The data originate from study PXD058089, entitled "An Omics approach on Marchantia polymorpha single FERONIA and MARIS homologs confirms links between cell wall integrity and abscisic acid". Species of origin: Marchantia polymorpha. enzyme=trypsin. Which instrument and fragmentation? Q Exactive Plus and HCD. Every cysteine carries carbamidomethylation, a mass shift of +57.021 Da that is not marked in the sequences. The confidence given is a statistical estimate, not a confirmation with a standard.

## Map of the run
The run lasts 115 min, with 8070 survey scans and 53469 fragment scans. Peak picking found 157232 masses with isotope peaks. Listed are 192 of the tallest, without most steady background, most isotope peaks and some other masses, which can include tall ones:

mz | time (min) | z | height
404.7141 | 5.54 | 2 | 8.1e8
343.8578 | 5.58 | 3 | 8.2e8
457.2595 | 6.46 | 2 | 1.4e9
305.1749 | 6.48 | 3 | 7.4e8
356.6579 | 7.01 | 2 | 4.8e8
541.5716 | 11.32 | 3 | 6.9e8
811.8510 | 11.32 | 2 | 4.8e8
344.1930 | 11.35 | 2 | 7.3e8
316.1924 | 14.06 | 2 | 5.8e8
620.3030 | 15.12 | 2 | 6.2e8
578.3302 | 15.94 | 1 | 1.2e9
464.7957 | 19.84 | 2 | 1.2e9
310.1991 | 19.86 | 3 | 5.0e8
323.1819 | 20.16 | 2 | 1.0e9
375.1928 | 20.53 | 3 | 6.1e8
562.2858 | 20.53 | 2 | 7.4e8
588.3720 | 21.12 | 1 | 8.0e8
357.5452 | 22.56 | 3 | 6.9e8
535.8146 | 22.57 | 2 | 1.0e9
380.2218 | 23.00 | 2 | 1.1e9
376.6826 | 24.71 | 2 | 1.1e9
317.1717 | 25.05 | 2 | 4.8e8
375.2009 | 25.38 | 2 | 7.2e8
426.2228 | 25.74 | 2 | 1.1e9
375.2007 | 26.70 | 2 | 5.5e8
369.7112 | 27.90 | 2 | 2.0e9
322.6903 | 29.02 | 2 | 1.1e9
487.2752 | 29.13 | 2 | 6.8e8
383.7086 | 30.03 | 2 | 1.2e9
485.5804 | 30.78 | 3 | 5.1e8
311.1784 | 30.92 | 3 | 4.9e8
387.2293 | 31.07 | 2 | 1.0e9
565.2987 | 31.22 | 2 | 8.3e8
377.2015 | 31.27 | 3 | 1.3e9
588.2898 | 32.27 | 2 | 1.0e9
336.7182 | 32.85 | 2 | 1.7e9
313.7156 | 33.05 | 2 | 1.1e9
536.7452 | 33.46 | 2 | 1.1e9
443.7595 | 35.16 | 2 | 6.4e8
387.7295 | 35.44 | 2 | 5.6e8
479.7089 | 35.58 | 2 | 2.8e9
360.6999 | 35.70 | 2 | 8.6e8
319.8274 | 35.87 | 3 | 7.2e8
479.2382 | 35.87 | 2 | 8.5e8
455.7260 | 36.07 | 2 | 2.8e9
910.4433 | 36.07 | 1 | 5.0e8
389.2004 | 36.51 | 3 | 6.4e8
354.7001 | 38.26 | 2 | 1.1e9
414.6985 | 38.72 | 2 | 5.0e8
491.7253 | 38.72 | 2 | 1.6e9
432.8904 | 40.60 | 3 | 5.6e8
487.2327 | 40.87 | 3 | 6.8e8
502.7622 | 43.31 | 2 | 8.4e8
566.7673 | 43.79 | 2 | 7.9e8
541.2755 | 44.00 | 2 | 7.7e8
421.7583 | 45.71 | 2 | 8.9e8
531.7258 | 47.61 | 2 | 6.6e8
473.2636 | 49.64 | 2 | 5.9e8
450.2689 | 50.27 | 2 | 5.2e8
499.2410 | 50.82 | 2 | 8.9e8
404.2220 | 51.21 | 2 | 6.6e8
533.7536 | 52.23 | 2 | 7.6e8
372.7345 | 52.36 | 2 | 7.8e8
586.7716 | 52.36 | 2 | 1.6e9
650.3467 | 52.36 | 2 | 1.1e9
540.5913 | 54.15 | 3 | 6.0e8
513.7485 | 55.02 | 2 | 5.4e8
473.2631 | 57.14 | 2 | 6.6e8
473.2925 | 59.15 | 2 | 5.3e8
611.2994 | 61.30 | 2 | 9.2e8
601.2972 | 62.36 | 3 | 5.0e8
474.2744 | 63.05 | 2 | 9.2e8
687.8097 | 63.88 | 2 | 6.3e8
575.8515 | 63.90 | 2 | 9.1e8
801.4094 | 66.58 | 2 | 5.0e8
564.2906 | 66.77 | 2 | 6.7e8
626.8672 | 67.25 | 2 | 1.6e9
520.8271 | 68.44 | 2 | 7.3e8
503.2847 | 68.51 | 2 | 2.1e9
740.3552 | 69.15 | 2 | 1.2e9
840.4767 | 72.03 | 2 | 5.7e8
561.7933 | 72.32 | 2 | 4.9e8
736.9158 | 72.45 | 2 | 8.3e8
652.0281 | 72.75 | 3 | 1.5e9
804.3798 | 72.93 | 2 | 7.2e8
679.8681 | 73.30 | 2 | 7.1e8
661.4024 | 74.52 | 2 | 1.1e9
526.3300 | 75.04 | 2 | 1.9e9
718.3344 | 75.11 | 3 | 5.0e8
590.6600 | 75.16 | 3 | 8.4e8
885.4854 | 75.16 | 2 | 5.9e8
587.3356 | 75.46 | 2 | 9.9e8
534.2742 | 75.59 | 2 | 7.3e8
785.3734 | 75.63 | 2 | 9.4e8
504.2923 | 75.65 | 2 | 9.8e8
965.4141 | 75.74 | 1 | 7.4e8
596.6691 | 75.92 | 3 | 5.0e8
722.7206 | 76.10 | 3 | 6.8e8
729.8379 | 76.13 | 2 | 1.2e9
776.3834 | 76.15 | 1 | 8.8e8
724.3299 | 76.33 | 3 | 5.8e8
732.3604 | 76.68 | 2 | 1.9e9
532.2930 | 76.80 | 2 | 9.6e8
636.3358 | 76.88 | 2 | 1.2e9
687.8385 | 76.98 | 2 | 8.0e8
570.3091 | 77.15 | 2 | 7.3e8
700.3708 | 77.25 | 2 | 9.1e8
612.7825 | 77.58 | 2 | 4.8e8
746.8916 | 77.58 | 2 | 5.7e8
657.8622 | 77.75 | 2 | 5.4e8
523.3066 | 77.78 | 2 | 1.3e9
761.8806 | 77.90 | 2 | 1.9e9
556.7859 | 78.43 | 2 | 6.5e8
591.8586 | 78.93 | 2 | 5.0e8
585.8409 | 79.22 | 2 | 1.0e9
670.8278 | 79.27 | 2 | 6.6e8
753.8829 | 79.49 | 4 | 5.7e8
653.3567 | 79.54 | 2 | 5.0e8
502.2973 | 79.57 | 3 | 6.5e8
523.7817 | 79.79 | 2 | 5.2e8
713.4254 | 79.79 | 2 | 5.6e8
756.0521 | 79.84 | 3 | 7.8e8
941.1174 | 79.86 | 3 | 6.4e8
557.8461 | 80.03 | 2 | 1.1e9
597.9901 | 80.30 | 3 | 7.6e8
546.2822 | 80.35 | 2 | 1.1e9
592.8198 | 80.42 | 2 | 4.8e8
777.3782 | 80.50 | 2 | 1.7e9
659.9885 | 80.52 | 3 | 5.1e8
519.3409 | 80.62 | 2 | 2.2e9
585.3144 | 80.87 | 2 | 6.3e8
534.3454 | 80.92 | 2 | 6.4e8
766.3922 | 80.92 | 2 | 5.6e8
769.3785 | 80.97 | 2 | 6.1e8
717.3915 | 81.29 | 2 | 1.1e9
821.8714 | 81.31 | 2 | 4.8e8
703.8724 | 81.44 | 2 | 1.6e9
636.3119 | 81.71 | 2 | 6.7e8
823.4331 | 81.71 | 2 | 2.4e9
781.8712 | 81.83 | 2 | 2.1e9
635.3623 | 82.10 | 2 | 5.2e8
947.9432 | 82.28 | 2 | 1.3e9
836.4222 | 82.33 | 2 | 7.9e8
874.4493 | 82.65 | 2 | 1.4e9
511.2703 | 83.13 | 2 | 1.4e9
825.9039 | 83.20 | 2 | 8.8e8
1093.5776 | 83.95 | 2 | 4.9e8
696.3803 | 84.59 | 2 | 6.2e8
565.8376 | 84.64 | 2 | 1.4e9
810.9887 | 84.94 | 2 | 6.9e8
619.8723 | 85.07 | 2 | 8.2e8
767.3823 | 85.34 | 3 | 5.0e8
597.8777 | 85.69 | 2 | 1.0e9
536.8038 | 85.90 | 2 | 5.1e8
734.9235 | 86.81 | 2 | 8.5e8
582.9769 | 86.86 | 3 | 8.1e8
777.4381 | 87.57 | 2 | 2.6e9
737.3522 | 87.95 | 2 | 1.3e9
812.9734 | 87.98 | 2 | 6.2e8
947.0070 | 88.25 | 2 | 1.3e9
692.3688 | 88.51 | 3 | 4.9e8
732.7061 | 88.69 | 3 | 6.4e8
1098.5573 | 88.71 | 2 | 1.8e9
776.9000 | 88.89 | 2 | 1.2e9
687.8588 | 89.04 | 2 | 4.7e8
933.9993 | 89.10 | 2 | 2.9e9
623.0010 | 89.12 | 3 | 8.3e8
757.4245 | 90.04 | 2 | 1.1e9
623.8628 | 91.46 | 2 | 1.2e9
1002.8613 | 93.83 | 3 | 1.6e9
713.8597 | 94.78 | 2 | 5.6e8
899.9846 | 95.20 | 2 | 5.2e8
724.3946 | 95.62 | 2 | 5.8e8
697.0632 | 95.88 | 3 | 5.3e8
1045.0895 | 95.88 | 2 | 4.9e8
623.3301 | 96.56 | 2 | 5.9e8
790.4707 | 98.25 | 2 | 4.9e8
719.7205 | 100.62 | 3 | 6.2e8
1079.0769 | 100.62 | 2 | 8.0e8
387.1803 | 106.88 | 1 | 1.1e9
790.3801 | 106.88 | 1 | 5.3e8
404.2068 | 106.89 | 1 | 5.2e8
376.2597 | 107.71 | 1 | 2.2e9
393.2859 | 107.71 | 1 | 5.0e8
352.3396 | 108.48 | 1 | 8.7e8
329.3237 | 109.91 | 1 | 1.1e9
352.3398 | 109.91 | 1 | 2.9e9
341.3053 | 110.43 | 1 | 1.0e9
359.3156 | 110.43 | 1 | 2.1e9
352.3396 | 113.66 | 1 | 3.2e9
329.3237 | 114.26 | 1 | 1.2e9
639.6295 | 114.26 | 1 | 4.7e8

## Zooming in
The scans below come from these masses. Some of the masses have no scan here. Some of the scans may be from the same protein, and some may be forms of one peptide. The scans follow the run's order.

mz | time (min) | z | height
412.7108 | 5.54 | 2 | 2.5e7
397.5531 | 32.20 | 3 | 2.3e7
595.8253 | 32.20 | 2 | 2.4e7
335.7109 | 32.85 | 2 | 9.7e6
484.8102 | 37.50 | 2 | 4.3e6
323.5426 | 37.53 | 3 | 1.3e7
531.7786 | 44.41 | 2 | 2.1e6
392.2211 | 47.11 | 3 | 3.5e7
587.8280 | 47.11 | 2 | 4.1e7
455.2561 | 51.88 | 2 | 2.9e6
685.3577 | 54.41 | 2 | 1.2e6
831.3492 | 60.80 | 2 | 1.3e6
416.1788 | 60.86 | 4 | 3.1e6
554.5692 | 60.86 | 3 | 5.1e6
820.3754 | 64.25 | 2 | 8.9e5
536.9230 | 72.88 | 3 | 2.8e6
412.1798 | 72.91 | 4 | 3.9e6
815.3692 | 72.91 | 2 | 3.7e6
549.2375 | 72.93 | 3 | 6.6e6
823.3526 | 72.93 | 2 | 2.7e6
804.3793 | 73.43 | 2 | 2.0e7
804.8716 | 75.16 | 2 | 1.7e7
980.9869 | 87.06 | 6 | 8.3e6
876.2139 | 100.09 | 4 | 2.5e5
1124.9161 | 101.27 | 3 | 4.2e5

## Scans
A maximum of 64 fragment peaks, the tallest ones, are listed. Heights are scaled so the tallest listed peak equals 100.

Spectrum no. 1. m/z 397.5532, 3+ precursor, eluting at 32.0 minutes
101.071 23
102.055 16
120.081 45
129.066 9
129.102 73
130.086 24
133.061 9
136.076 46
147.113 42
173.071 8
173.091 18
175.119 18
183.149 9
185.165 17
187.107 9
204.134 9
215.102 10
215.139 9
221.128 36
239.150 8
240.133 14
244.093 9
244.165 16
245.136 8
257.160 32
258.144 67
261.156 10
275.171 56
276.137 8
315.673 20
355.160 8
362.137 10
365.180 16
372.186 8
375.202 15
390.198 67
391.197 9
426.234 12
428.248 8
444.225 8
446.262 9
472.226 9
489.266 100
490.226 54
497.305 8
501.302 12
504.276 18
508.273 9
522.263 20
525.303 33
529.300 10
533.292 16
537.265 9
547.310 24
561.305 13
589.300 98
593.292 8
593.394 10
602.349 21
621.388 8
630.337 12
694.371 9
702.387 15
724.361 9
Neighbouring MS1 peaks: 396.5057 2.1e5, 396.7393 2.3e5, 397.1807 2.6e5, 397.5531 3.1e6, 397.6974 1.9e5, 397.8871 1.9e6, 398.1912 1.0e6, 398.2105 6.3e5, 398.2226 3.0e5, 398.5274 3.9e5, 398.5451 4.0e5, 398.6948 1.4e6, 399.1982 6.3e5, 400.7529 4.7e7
What each peak is: 489.266 = y4; 589.300 = b5; 129.102 = y1-H2O; 390.198 = y3; 258.144 = y2-NH3; 275.171 = y2; 147.113 = y1; 525.303 = b5-CH4SO; 257.160 = y2-H2O; 130.086 = y1-NH3; 101.071 = imm Q; 602.349 = y5; 375.202 = b3; 702.387 = b6; 561.305 = a5; 426.234 = b4-CH4SO; 362.137 = int M(ox)VD; 215.102 = int VD; 244.093 = int DQ; 472.226 = b4-H2O; 187.107 = int VD-CO; 245.136 = y4²⁺; 276.137 = b2; 372.186 = y3-H2O
Peptide: KM(ox)VDVLVDQK, 99%
Protein: Fructose-bisphosphate aldolase (AXG93_4542s1060, A0A176W271)

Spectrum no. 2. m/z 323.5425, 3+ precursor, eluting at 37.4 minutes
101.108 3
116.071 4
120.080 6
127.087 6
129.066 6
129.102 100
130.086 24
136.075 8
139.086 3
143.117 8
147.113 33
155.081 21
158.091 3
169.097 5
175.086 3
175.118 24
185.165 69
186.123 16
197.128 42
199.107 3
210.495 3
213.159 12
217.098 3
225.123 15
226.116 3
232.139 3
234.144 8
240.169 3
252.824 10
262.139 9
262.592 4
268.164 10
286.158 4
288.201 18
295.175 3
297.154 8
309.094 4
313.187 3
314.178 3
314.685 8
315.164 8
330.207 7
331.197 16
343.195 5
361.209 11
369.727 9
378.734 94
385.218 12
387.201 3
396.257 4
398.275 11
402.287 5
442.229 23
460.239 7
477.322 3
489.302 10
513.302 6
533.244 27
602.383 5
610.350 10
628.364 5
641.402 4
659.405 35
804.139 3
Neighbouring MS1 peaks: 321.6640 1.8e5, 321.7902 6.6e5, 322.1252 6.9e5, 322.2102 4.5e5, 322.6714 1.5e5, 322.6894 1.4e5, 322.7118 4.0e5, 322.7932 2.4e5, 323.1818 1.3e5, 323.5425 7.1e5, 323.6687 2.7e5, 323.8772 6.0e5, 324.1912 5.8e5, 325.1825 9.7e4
What each peak is: 129.102 = y1-H2O; 378.734 = y7²⁺; 185.165 = a2; 659.405 = y6; 147.113 = y1; 130.086 = y1-NH3; 213.159 = b2; 361.209 = y3; 398.275 = int GIKV; 252.824 = y7³⁺; 268.164 = int PGI; 489.302 = y4; 610.350 = int PGIKVD; 262.139 = y2; 369.727 = y7-H2O²⁺; 330.207 = y6²⁺; 343.195 = y3-H2O; 602.383 = y5; 641.402 = y6-H2O; 396.257 = int PGIK; 101.108 = imm K
Peptide: IVPGIKVDK, 99%
Protein: Fructose-bisphosphate aldolase (AXG93_4542s1060, A0A176W271)

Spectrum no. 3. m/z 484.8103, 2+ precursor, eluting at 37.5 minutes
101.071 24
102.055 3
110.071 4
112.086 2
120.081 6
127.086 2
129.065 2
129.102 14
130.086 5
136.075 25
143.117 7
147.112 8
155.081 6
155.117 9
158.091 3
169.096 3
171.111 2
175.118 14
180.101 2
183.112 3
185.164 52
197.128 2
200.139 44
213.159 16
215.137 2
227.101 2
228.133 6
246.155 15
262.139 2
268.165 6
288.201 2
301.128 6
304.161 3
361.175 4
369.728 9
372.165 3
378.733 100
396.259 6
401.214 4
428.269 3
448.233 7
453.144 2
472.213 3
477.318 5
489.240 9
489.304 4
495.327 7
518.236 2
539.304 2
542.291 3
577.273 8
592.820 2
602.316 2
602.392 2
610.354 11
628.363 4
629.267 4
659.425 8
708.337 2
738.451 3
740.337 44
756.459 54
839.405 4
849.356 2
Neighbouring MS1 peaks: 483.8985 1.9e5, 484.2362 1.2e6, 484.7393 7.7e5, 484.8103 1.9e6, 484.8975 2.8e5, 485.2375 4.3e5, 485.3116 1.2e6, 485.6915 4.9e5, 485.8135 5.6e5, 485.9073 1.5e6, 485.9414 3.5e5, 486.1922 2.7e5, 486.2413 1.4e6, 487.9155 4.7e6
Same neutral mass as scan 2, in a different charge state and at about the same time. Shared peaks include that scan's b2, y1, y2, y4 and y7²⁺.
What each peak is: 378.733 = y7²⁺; 756.459 = y7; 185.164 = a2; 213.159 = b2; 129.102 = y1-H2O; 610.354 = int PGIKVD; 369.728 = y7-H2O²⁺; 147.112 = y1; 143.117 = int GI-CO; 495.327 = int PGIKV; 396.259 = int PGIK; 155.081 = int PG; 268.165 = int PGI; 130.086 = y1-NH3; 489.304 = y4; 738.451 = y7-H2O; 428.269 = y8²⁺; 262.139 = y2; 127.086 = int PG-CO; 171.111 = int GI; 197.128 = int VP
Peptide: IVPGIKVDK, 98%
Protein: Fructose-bisphosphate aldolase (AXG93_4542s1060, A0A176W271)

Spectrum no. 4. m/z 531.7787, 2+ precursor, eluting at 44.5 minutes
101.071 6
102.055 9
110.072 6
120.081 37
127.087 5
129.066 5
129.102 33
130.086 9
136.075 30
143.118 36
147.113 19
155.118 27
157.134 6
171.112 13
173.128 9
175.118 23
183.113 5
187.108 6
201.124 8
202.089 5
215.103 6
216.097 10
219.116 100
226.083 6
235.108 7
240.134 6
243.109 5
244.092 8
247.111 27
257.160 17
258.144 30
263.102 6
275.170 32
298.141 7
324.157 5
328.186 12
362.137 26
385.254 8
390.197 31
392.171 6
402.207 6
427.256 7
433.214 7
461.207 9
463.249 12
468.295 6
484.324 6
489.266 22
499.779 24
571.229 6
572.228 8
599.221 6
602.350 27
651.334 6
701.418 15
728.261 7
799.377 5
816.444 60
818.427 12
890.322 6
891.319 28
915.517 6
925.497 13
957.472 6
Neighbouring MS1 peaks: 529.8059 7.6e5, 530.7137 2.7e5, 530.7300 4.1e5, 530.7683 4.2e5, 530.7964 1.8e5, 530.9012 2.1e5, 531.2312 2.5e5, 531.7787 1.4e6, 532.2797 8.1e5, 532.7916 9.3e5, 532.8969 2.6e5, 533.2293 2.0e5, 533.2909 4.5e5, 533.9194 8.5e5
Against scan 1, the neutral mass is about 128.09 Da lighter. Recurring here: that scan's y1, y2, y3, y4 and y5. Shifted by that mass: that scan's b3 to 247.111 (b2 here), b5 to 461.207 (b4 here).
What each peak is: 219.116 = a2; 816.444 = y7; 129.102 = y1-H2O; 275.170 = y2; 390.197 = y3; 258.144 = y2-NH3; 247.111 = b2; 602.350 = y5; 362.137 = b3; 499.779 = precursor-CH4SO²⁺; 489.266 = y4; 147.113 = y1; 257.160 = y2-H2O; 701.418 = y6; 328.186 = int DVL; 216.097 = int DQ-CO; 461.207 = b4; 130.086 = y1-NH3; 244.092 = int DQ; 427.256 = int VDVL; 298.141 = b3-CH4SO; 433.214 = a4; 215.103 = int VD; 101.071 = imm Q; 915.517 = y8; 187.108 = int VD-CO; 183.113 = b2-CH4SO
Peptide: M(ox)VDVLVDQK, 99%
Protein: Fructose-bisphosphate aldolase (AXG93_4542s1060, A0A176W271)

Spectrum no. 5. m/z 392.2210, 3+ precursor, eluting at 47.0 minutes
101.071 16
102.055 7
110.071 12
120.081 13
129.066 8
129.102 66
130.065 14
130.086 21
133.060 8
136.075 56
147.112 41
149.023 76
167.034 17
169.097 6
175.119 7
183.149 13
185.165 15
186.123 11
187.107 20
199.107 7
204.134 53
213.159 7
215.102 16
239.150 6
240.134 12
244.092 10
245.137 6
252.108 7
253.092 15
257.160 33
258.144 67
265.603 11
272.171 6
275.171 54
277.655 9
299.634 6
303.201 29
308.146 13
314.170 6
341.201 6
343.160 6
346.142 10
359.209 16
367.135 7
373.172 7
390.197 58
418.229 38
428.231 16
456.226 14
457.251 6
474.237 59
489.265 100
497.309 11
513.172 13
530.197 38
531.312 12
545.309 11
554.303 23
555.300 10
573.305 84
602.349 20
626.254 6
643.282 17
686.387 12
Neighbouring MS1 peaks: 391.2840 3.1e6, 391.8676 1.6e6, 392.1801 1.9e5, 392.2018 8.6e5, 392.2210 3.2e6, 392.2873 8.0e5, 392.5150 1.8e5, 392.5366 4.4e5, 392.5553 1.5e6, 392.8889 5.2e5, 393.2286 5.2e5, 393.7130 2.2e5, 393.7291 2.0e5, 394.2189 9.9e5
Against scan 1, the neutral mass is about 16.00 Da lighter. The peaks in common include that scan's y1, y2, y3, y4, y4²⁺ and y5. Shifted by that mass: that scan's b3 to 359.209, b5 to 573.305, b6 to 686.387.
What each peak is: 489.265 = y4; 573.305 = b5; 258.144 = y2-NH3; 129.102 = y1-H2O; 474.237 = b4; 390.197 = y3; 275.171 = y2; 147.112 = y1; 257.160 = y2-H2O; 130.086 = y1-NH3; 602.349 = y5; 187.107 = int VD-CO; 359.209 = b3; 215.102 = int VD; 101.071 = imm Q; 185.165 = int VL-CO; 456.226 = b4-H2O; 686.387 = b6; 545.309 = a5; 346.142 = int MVD; 244.092 = int DQ; 555.300 = b5-H2O; 213.159 = int VL; 373.172 = y3-NH3; 343.160 = int VDQ; 245.137 = y4²⁺; 314.170 = int VDV; 341.201 = b3-H2O
Peptide: KMVDVLVDQK, 99%
Protein: Fructose-bisphosphate aldolase (AXG93_4542s1060, A0A176W271)

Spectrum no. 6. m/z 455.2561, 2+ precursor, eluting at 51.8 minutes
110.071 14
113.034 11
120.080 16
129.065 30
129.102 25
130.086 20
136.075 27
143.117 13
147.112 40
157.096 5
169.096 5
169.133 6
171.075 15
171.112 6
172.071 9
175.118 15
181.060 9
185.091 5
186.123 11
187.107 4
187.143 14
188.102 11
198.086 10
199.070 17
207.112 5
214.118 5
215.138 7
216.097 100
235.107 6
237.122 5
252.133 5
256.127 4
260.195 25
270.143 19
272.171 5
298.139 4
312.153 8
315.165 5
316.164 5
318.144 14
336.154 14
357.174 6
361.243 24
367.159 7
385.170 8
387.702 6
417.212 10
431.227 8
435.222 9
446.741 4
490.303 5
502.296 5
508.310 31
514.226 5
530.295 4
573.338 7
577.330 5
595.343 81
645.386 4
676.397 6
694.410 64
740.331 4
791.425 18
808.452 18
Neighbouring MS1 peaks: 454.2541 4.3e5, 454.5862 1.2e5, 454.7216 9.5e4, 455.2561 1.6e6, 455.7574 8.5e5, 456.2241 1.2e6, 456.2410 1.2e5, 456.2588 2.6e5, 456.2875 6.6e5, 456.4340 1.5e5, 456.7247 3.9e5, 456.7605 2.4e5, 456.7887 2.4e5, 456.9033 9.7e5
What each peak is: 216.097 = b2; 595.343 = y5; 694.410 = y6; 147.112 = y1; 508.310 = y4; 260.195 = y2; 129.102 = y1-H2O; 361.243 = y3; 130.086 = y1-NH3; 791.425 = y7-NH3; 808.452 = y7; 199.070 = b2-NH3; 120.080 = imm F; 187.143 = int TI-CO; 336.154 = int SFT; 318.144 = int SFT-H2O; 186.123 = int NV-CO; 188.102 = a2; 198.086 = b2-H2O; 435.222 = int VSFT; 385.170 = b4-NH3; 215.138 = int TI; 676.397 = y6-H2O; 235.107 = int SF; 315.165 = b3; 577.330 = y5-H2O; 169.096 = int VS-H2O; 490.303 = y4-H2O; 214.118 = int NV; 207.112 = int SF-CO; 187.107 = int VS; 446.741 = precursor-NH3²⁺; 298.139 = b3-NH3
Peptide: TNVSFTIK, 99%
Protein: Fructose-bisphosphate aldolase (AXG93_4542s1060, A0A176W271)

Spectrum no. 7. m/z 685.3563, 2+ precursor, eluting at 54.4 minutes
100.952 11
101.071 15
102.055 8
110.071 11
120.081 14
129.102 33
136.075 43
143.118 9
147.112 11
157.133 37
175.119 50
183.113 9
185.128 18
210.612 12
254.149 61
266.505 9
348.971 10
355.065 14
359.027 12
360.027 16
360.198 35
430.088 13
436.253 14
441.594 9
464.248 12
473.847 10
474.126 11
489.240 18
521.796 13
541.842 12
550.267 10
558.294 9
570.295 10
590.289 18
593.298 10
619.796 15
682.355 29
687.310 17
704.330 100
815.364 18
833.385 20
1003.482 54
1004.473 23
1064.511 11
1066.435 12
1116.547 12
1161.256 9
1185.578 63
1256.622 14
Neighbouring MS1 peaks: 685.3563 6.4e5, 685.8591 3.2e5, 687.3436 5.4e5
What each peak is: 704.330 = y6; 1185.578 = y11; 254.149 = b3; 1003.482 = y9; 175.119 = y1; 157.133 = a2; 360.198 = y3; 590.289 = y5; 185.128 = b2; 815.364 = y7-H2O; 489.240 = y4; 687.310 = y6-NH3; 1256.622 = y12; 593.298 = y11²⁺; 550.267 = y10-NH3²⁺; 183.113 = int S(-h2o)I; 102.055 = imm E
Peptide: LAS(-h2o)IGLENTEANR, 90%
Protein: Fructose-bisphosphate aldolase (AXG93_4542s1060, A0A176W271)

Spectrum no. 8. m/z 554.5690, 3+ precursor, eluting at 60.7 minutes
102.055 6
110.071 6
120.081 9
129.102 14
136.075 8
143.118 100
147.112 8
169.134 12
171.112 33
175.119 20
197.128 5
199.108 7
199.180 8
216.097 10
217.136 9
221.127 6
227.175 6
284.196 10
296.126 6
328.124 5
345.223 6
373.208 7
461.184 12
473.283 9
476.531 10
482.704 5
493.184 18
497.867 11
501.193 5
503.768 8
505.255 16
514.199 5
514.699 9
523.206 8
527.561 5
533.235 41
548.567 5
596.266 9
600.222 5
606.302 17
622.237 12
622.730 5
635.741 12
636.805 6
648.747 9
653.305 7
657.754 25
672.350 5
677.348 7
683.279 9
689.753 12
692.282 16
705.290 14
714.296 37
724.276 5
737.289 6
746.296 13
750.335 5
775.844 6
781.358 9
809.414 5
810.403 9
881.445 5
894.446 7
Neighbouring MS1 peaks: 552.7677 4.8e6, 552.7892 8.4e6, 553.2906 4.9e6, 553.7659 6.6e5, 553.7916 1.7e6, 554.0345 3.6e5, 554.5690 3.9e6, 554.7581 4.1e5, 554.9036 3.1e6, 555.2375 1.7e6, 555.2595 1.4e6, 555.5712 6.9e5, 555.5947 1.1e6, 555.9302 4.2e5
What each peak is: 143.118 = a2; 533.235 = precursor-CH4SO³⁺; 714.296 = y13-CH4SO²⁺; 171.112 = b2; 657.754 = y12-CH4SO²⁺; 175.119 = y1; 606.302 = y5; 505.255 = y4; 746.296 = y13²⁺; 689.753 = y12²⁺; 497.867 = y13³⁺; 284.196 = b3; 523.206 = y9²⁺; 737.289 = y13-H2O²⁺; 345.223 = y3; 514.199 = y9-H2O²⁺; 548.567 = precursor-H2O³⁺
Peptide: GILAM(ox)DESNATCGLR and a calcium ion in place of two protons (+37.947 Da), position not fixed by the fragments, 90%
Protein: Fructose-bisphosphate aldolase (AXG93_4542s1060, A0A176W271)

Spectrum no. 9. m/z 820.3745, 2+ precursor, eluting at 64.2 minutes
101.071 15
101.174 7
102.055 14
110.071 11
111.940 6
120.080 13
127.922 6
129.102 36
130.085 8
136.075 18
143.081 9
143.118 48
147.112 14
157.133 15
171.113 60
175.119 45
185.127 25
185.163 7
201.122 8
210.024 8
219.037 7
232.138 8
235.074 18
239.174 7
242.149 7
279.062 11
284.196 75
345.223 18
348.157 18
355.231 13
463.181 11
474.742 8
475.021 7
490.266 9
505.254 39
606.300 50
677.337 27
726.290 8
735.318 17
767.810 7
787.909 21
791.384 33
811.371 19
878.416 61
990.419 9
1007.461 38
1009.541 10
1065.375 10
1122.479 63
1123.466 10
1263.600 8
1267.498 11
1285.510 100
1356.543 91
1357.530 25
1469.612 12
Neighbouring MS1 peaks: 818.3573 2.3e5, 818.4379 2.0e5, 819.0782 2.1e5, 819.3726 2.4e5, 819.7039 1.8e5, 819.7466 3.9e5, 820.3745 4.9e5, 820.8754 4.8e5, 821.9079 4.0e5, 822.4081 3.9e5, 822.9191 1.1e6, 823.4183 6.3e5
Against scan 8, the neutral mass is about 21.95 Da lighter. Recurring here: that scan's b2, b3, y1, y3, y4 and y5. Moved by the same mass, divided by the ion's charge: that scan's y13²⁺ to 735.318.
What each peak is: 1285.510 = y11; 1356.543 = y12; 284.196 = b3; 1122.479 = y10; 878.416 = y8; 171.113 = b2; 606.300 = y5; 143.118 = a2; 175.119 = y1; 505.254 = y4; 1007.461 = y9; 791.384 = y7; 677.337 = y6; 185.127 = int LA; 811.371 = precursor-H2O²⁺; 348.157 = int LAM(diox); 345.223 = y3; 235.074 = int AM(diox); 735.318 = y13²⁺; 157.133 = int LA-CO; 102.055 = imm E; 355.231 = b4; 1469.612 = y13; 463.181 = int LAM(diox)D; 1267.498 = y11-H2O; 279.062 = int M(diox)D; 990.419 = y9-NH3
Peptide: GILAM(diox)DESNATCGLR, 90%
Protein: Fructose-bisphosphate aldolase (AXG93_4542s1060, A0A176W271)

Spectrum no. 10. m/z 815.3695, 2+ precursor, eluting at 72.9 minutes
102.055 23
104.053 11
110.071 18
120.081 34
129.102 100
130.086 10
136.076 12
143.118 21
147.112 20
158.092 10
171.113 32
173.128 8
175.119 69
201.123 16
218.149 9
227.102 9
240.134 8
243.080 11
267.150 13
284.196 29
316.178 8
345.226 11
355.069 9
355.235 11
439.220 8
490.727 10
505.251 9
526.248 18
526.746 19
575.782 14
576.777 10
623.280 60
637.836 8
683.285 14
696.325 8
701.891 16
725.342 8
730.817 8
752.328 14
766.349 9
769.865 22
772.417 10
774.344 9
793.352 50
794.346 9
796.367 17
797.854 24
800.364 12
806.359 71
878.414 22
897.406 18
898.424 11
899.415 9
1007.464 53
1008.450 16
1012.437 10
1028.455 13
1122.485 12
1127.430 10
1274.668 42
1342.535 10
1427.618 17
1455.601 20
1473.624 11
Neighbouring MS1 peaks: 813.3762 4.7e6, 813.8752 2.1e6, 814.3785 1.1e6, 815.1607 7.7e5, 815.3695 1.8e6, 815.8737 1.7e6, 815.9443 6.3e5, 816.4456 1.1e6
Relative to scan 9, the neutral mass is about 10.01 Da lighter. Shared peaks include that scan's b2, b3, b4, y1, y3, y4, y8 and y9.
What each peak is: 806.359 = precursor-H2O²⁺; 175.119 = y1; 623.280 = b6; 1007.464 = y9; 171.113 = b2; 284.196 = b3; 102.055 = imm E; 878.414 = y8; 143.118 = a2; 1455.601 = b14; 1427.618 = a14; 752.328 = b7; 104.053 = imm M; 355.235 = b4; 345.226 = y3; 158.092 = y1-NH3; 1127.430 = y10-NH3; 1342.535 = b13; 774.344 = y7-NH3; 505.251 = y4
Peptide: GILAMDESNATCGLR with a sodium ion in place of a proton (+21.982 Da) (unlocalised), 90%
Protein: Fructose-bisphosphate aldolase (AXG93_4542s1060, A0A176W271)

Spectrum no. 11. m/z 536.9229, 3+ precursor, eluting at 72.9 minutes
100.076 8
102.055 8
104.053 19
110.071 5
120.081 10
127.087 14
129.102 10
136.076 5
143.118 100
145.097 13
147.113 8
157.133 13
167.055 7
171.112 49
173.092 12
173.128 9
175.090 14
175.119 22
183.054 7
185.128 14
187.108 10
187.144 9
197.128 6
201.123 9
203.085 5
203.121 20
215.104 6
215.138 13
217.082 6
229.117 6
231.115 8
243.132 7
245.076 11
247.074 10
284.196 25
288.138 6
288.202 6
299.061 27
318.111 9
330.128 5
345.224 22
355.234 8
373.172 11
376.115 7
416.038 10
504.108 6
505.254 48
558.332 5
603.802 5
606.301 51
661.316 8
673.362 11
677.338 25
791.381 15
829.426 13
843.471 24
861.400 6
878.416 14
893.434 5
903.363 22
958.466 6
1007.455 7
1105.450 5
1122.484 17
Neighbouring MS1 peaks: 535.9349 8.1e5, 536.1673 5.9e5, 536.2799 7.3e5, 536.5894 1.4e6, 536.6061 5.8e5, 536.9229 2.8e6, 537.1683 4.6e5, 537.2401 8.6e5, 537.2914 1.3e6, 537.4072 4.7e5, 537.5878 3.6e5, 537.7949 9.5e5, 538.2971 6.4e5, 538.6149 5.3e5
What each peak is: 143.118 = a2; 606.301 = y5; 171.112 = b2; 505.254 = y4; 677.338 = y6; 284.196 = b3; 345.224 = y3; 175.119 = y1; 104.053 = imm M; 1122.484 = y10; 791.381 = y7; 878.416 = y8; 175.090 = int AM-CO; 185.128 = int LA; 157.133 = int LA-CO; 145.097 = int AT-CO; 173.092 = int AT; 245.076 = int DE; 247.074 = int MD; 318.111 = int AMD; 355.234 = b4; 102.055 = imm E; 376.115 = int MDE; 1007.455 = y9; 288.202 = y2; 217.082 = int ES; 1105.450 = y10-NH3; 203.085 = int AM
Peptide: GILAMDESNATCGLR with an M+1 precursor, 99%
Protein: Fructose-bisphosphate aldolase (AXG93_4542s1060, A0A176W271)

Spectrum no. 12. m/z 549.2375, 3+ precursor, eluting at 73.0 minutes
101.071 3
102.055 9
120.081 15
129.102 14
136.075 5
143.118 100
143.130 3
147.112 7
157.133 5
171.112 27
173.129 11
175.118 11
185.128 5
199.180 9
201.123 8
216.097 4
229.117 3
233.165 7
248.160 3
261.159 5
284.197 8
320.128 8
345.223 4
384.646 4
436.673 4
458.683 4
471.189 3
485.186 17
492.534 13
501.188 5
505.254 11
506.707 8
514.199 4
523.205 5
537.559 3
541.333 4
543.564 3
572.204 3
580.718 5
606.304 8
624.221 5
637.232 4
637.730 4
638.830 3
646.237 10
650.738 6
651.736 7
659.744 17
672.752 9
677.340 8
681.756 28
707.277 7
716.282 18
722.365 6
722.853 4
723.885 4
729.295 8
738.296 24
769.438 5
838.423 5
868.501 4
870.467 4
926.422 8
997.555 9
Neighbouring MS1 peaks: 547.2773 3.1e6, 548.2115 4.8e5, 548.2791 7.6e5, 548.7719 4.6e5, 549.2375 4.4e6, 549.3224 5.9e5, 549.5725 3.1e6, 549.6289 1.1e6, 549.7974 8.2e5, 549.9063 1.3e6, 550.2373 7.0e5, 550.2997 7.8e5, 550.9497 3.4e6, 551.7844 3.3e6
Relative to scan 8, the neutral mass is about 15.99 Da lighter. The peaks in common include that scan's b2, b3, y1, y3, y4, y5 and y9²⁺. Moved by the same mass, divided by the ion's charge: scan 8's y12²⁺ to 681.756, y13²⁺ to 738.296, y13³⁺ to 492.534.
What each peak is: 143.118 = a2; 681.756 = y12²⁺; 171.112 = b2; 738.296 = y13²⁺; 492.534 = y13³⁺; 505.254 = y4; 175.118 = y1; 646.237 = y11²⁺; 672.752 = y12-H2O²⁺; 677.340 = y6; 606.304 = y5; 729.295 = y13-H2O²⁺; 284.197 = b3; 523.205 = y9²⁺; 185.128 = int LA; 580.718 = y10²⁺; 157.133 = int LA-CO; 345.223 = y3; 514.199 = y9-H2O²⁺; 637.730 = y11-NH3²⁺; 637.232 = y11-H2O²⁺; 543.564 = precursor-NH3³⁺; 572.204 = y10-NH3²⁺
Peptide: GILAMDESNATCGLR with a calcium ion in place of two protons (+37.947 Da) (unlocalised), 90%
Protein: Fructose-bisphosphate aldolase (AXG93_4542s1060, A0A176W271)

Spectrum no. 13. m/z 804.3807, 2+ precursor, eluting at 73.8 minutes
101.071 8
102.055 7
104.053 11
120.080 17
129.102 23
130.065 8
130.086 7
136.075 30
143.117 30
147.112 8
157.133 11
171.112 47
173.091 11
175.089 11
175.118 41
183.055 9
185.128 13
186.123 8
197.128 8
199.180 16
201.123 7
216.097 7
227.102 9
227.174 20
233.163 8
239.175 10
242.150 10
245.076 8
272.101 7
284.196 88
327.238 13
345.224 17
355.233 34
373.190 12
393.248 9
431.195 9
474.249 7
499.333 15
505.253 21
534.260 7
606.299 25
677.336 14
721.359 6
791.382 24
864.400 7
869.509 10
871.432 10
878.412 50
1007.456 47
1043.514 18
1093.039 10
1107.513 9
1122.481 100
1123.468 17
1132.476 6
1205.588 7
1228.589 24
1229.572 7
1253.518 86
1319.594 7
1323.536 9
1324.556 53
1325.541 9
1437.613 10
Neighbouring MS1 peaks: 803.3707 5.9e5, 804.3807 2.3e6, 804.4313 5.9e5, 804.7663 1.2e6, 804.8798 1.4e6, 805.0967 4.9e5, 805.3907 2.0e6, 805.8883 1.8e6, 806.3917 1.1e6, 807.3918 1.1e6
Compared with scan 10, this peptide measures about 21.98 Da lighter. Shared peaks include that scan's b2, b3, b4, y1, y3, y4, y8 and y9.
What each peak is: 1122.481 = y10; 284.196 = b3; 1253.518 = y11; 1324.556 = y12; 878.412 = y8; 171.112 = b2; 1007.456 = y9; 175.118 = y1; 355.233 = b4; 143.117 = a2; 606.299 = y5; 791.382 = y7; 505.253 = y4; 227.174 = int IL; 345.224 = y3; 199.180 = int IL-CO; 677.336 = y6; 185.128 = int LA; 327.238 = a4; 173.091 = int AT; 104.053 = imm M; 157.133 = int LA-CO; 431.195 = y8-NH3²⁺; 245.076 = int DE; 102.055 = imm E
Peptide: GILAMDESNATCGLR, 99%
Protein: Fructose-bisphosphate aldolase (AXG93_4542s1060, A0A176W271)

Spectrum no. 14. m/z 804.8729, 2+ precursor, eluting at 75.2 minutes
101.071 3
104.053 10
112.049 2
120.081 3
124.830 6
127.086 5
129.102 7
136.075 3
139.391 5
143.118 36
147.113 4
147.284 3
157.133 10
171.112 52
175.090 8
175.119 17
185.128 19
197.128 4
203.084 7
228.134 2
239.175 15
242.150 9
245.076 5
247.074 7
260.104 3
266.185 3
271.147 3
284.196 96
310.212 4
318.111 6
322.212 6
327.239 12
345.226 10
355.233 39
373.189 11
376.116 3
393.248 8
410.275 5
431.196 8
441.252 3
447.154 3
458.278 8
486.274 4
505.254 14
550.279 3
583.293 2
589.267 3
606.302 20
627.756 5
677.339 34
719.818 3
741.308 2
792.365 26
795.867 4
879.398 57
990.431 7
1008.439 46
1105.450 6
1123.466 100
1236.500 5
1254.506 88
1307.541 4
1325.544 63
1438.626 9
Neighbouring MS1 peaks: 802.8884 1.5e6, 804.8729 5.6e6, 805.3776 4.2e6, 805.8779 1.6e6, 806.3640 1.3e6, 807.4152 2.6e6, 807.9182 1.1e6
Relative to scan 13, the neutral mass is about 0.98 Da heavier. Shared peaks include that scan's b2, b3, b4, y1, y3, y4, y5 and y6. Shifted by that mass: scan 13's y7 to 792.365, y8 to 879.398, y9 to 1008.439, y10 to 1123.466, y11 to 1254.506.
What each peak is: 1123.466 = y10; 284.196 = b3; 1254.506 = y11; 1325.544 = y12; 879.398 = y8; 171.112 = b2; 1008.439 = y9; 355.233 = b4; 143.118 = a2; 677.339 = y6; 792.365 = y7; 606.302 = y5; 185.128 = int LA; 175.119 = y1; 505.254 = y4; 327.239 = a4; 345.226 = y3; 104.053 = imm M; 157.133 = int LA-CO; 1438.626 = y13; 458.278 = a5; 431.196 = y8-H2O²⁺; 175.090 = int AM-CO; 990.431 = y9-H2O; 247.074 = int MD; 203.084 = int AM; 1105.450 = y10-H2O; 318.111 = int AMD; 627.756 = y11²⁺; 245.076 = int DE; 1236.500 = y11-H2O; 795.867 = precursor-H2O²⁺; 486.274 = b5; 1307.541 = y12-H2O; 719.818 = y13²⁺; 376.116 = int MDE; 266.185 = b3-H2O; 447.154 = int AMDE; 583.293 = b6-H2O
Peptide: GILAMDESN(deam)ATCGLR, 99%
Protein: Fructose-bisphosphate aldolase (AXG93_4542s1060, A0A176W271)

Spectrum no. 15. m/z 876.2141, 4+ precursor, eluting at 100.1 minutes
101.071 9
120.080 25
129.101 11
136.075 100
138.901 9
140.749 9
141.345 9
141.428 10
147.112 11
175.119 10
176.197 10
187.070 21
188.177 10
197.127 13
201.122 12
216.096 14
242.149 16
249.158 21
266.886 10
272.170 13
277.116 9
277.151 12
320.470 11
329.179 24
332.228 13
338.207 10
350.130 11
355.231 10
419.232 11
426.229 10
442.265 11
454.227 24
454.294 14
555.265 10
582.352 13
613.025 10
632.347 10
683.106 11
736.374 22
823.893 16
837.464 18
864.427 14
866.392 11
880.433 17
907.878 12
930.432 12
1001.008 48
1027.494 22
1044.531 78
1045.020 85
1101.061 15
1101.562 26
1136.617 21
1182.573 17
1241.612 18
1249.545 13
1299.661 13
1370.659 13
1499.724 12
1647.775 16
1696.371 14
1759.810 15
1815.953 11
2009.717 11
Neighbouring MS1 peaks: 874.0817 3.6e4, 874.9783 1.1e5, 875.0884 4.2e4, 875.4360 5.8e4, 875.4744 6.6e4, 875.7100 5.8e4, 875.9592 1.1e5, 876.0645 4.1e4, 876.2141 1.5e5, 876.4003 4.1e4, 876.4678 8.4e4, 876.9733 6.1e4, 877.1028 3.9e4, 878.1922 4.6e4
What each peak is: 136.075 = imm Y; 1044.531 = y19²⁺; 1001.008 = y18²⁺; 1101.562 = y20²⁺ 13C; 120.080 = imm F; 329.179 = int VQT; 454.227 = int PGLGE; 736.374 = y7; 1027.494 = y9; 249.158 = int YI-CO; 1136.617 = b11; 187.070 = int GE; 837.464 = b8; 1241.612 = y11; 880.433 = y15²⁺; 1182.573 = y21²⁺; 823.893 = y14²⁺; 242.149 = b2; 1101.061 = y20²⁺; 216.096 = int QS; 864.427 = y8; 454.294 = b4; 1370.659 = y12; 1299.661 = b12; 582.352 = b5; 332.228 = y3; 201.122 = int IS; 277.151 = int YI; 1499.724 = y13; 442.265 = int LVQT; 147.112 = y1; 129.101 = y1-H2O; 350.130 = int GEY; 426.229 = int VQTP; 355.231 = b3; 338.207 = b3-NH3; 101.071 = a1; 277.116 = int FE
Peptide: QLLVQTPGLGEYISGAILFEETLYQSTTDGKK with an M+2 precursor, 98%
Protein: Fructose-bisphosphate aldolase (AXG93_4542s1060, A0A176W271)

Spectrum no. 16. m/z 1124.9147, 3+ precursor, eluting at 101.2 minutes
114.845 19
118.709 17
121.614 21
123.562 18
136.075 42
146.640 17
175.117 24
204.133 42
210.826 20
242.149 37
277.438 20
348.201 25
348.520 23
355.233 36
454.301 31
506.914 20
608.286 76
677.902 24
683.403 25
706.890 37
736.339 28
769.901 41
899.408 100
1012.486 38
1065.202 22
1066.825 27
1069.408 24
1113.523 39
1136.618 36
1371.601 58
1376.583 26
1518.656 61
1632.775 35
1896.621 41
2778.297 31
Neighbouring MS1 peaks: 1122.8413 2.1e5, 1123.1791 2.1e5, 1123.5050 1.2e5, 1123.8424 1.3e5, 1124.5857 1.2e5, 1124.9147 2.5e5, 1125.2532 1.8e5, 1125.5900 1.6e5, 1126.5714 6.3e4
What each peak is: 899.408 = y8; 608.286 = y6; 1518.656 = y13; 1371.601 = y12; 204.133 = y2; 136.075 = imm Y; 1113.523 = y10; 1012.486 = y9; 242.149 = b2; 355.233 = b3; 1136.618 = b11; 454.301 = b4; 736.339 = y7; 683.403 = b6
Peptide: QLLVQTPGLGEYISGAILFEETLYQSTTDGK with an M+1 precursor, 90%
Protein: Fructose-bisphosphate aldolase (AXG93_4542s1060, A0A176W271)

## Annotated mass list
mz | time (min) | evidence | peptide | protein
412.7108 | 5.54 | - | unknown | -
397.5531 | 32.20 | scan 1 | KM(ox)VDVLVDQK | Fructose-bisphosphate aldolase (A0A176W271)
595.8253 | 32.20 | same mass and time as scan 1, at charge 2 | KM(ox)VDVLVDQK | Fructose-bisphosphate aldolase (A0A176W271)
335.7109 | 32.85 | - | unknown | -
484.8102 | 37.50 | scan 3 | IVPGIKVDK | Fructose-bisphosphate aldolase (A0A176W271)
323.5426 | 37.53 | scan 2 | IVPGIKVDK | Fructose-bisphosphate aldolase (A0A176W271)
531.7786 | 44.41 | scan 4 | M(ox)VDVLVDQK | Fructose-bisphosphate aldolase (A0A176W271)
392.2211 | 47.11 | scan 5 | KMVDVLVDQK | Fructose-bisphosphate aldolase (A0A176W271)
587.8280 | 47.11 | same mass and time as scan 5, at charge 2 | KMVDVLVDQK | Fructose-bisphosphate aldolase (A0A176W271)
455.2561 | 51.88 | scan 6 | TNVSFTIK | Fructose-bisphosphate aldolase (A0A176W271)
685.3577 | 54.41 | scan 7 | LAS(-h2o)IGLENTEANR | Fructose-bisphosphate aldolase (A0A176W271)
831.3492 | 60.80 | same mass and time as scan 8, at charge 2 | GILAM(ox)DESNATCGLR with a calcium ion in place of two protons (+37.947 Da) (unlocalised) | Fructose-bisphosphate aldolase (A0A176W271)
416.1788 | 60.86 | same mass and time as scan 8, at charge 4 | GILAM(ox)DESNATCGLR with a calcium ion in place of two protons (+37.947 Da); the site is not settled | Fructose-bisphosphate aldolase (A0A176W271)
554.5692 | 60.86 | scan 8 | GILAM(ox)DESNATCGLR, carrying a calcium ion in place of two protons (+37.947 Da) at an undetermined site | Fructose-bisphosphate aldolase (A0A176W271)
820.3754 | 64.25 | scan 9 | GILAM(diox)DESNATCGLR | Fructose-bisphosphate aldolase (A0A176W271)
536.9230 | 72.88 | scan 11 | GILAMDESNATCGLR with an M+1 precursor | Fructose-bisphosphate aldolase (A0A176W271)
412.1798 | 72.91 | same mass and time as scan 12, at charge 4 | GILAMDESNATCGLR with a calcium ion in place of two protons (+37.947 Da); the site is not settled | Fructose-bisphosphate aldolase (A0A176W271)
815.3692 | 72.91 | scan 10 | GILAMDESNATCGLR and a sodium ion in place of a proton (+21.982 Da), position not fixed by the fragments | Fructose-bisphosphate aldolase (A0A176W271)
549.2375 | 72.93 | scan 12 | GILAMDESNATCGLR plus a calcium ion in place of two protons (+37.947 Da), site not determined | Fructose-bisphosphate aldolase (A0A176W271)
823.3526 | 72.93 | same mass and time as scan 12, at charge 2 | GILAMDESNATCGLR, carrying a calcium ion in place of two protons (+37.947 Da) at an undetermined site | Fructose-bisphosphate aldolase (A0A176W271)
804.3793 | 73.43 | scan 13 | GILAMDESNATCGLR | Fructose-bisphosphate aldolase (A0A176W271)
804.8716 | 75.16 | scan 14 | GILAMDESN(deam)ATCGLR | Fructose-bisphosphate aldolase (A0A176W271)
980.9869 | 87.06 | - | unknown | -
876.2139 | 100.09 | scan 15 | QLLVQTPGLGEYISGAILFEETLYQSTTDGKK with an M+2 precursor | Fructose-bisphosphate aldolase (A0A176W271)
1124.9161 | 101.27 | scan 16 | QLLVQTPGLGEYISGAILFEETLYQSTTDGK with an M+1 precursor | Fructose-bisphosphate aldolase (A0A176W271)

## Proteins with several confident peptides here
- Scans 1, 2, 3, 4, 5, 6, 7, 8, 9, 10, 11, 12, 13, 14, 15 and 16: 8 peptides of Fructose-bisphosphate aldolase (AXG93_4542s1060, A0A176W271). These scans cover residues 40-47, 68-95 and 100-149 of its 398 residues.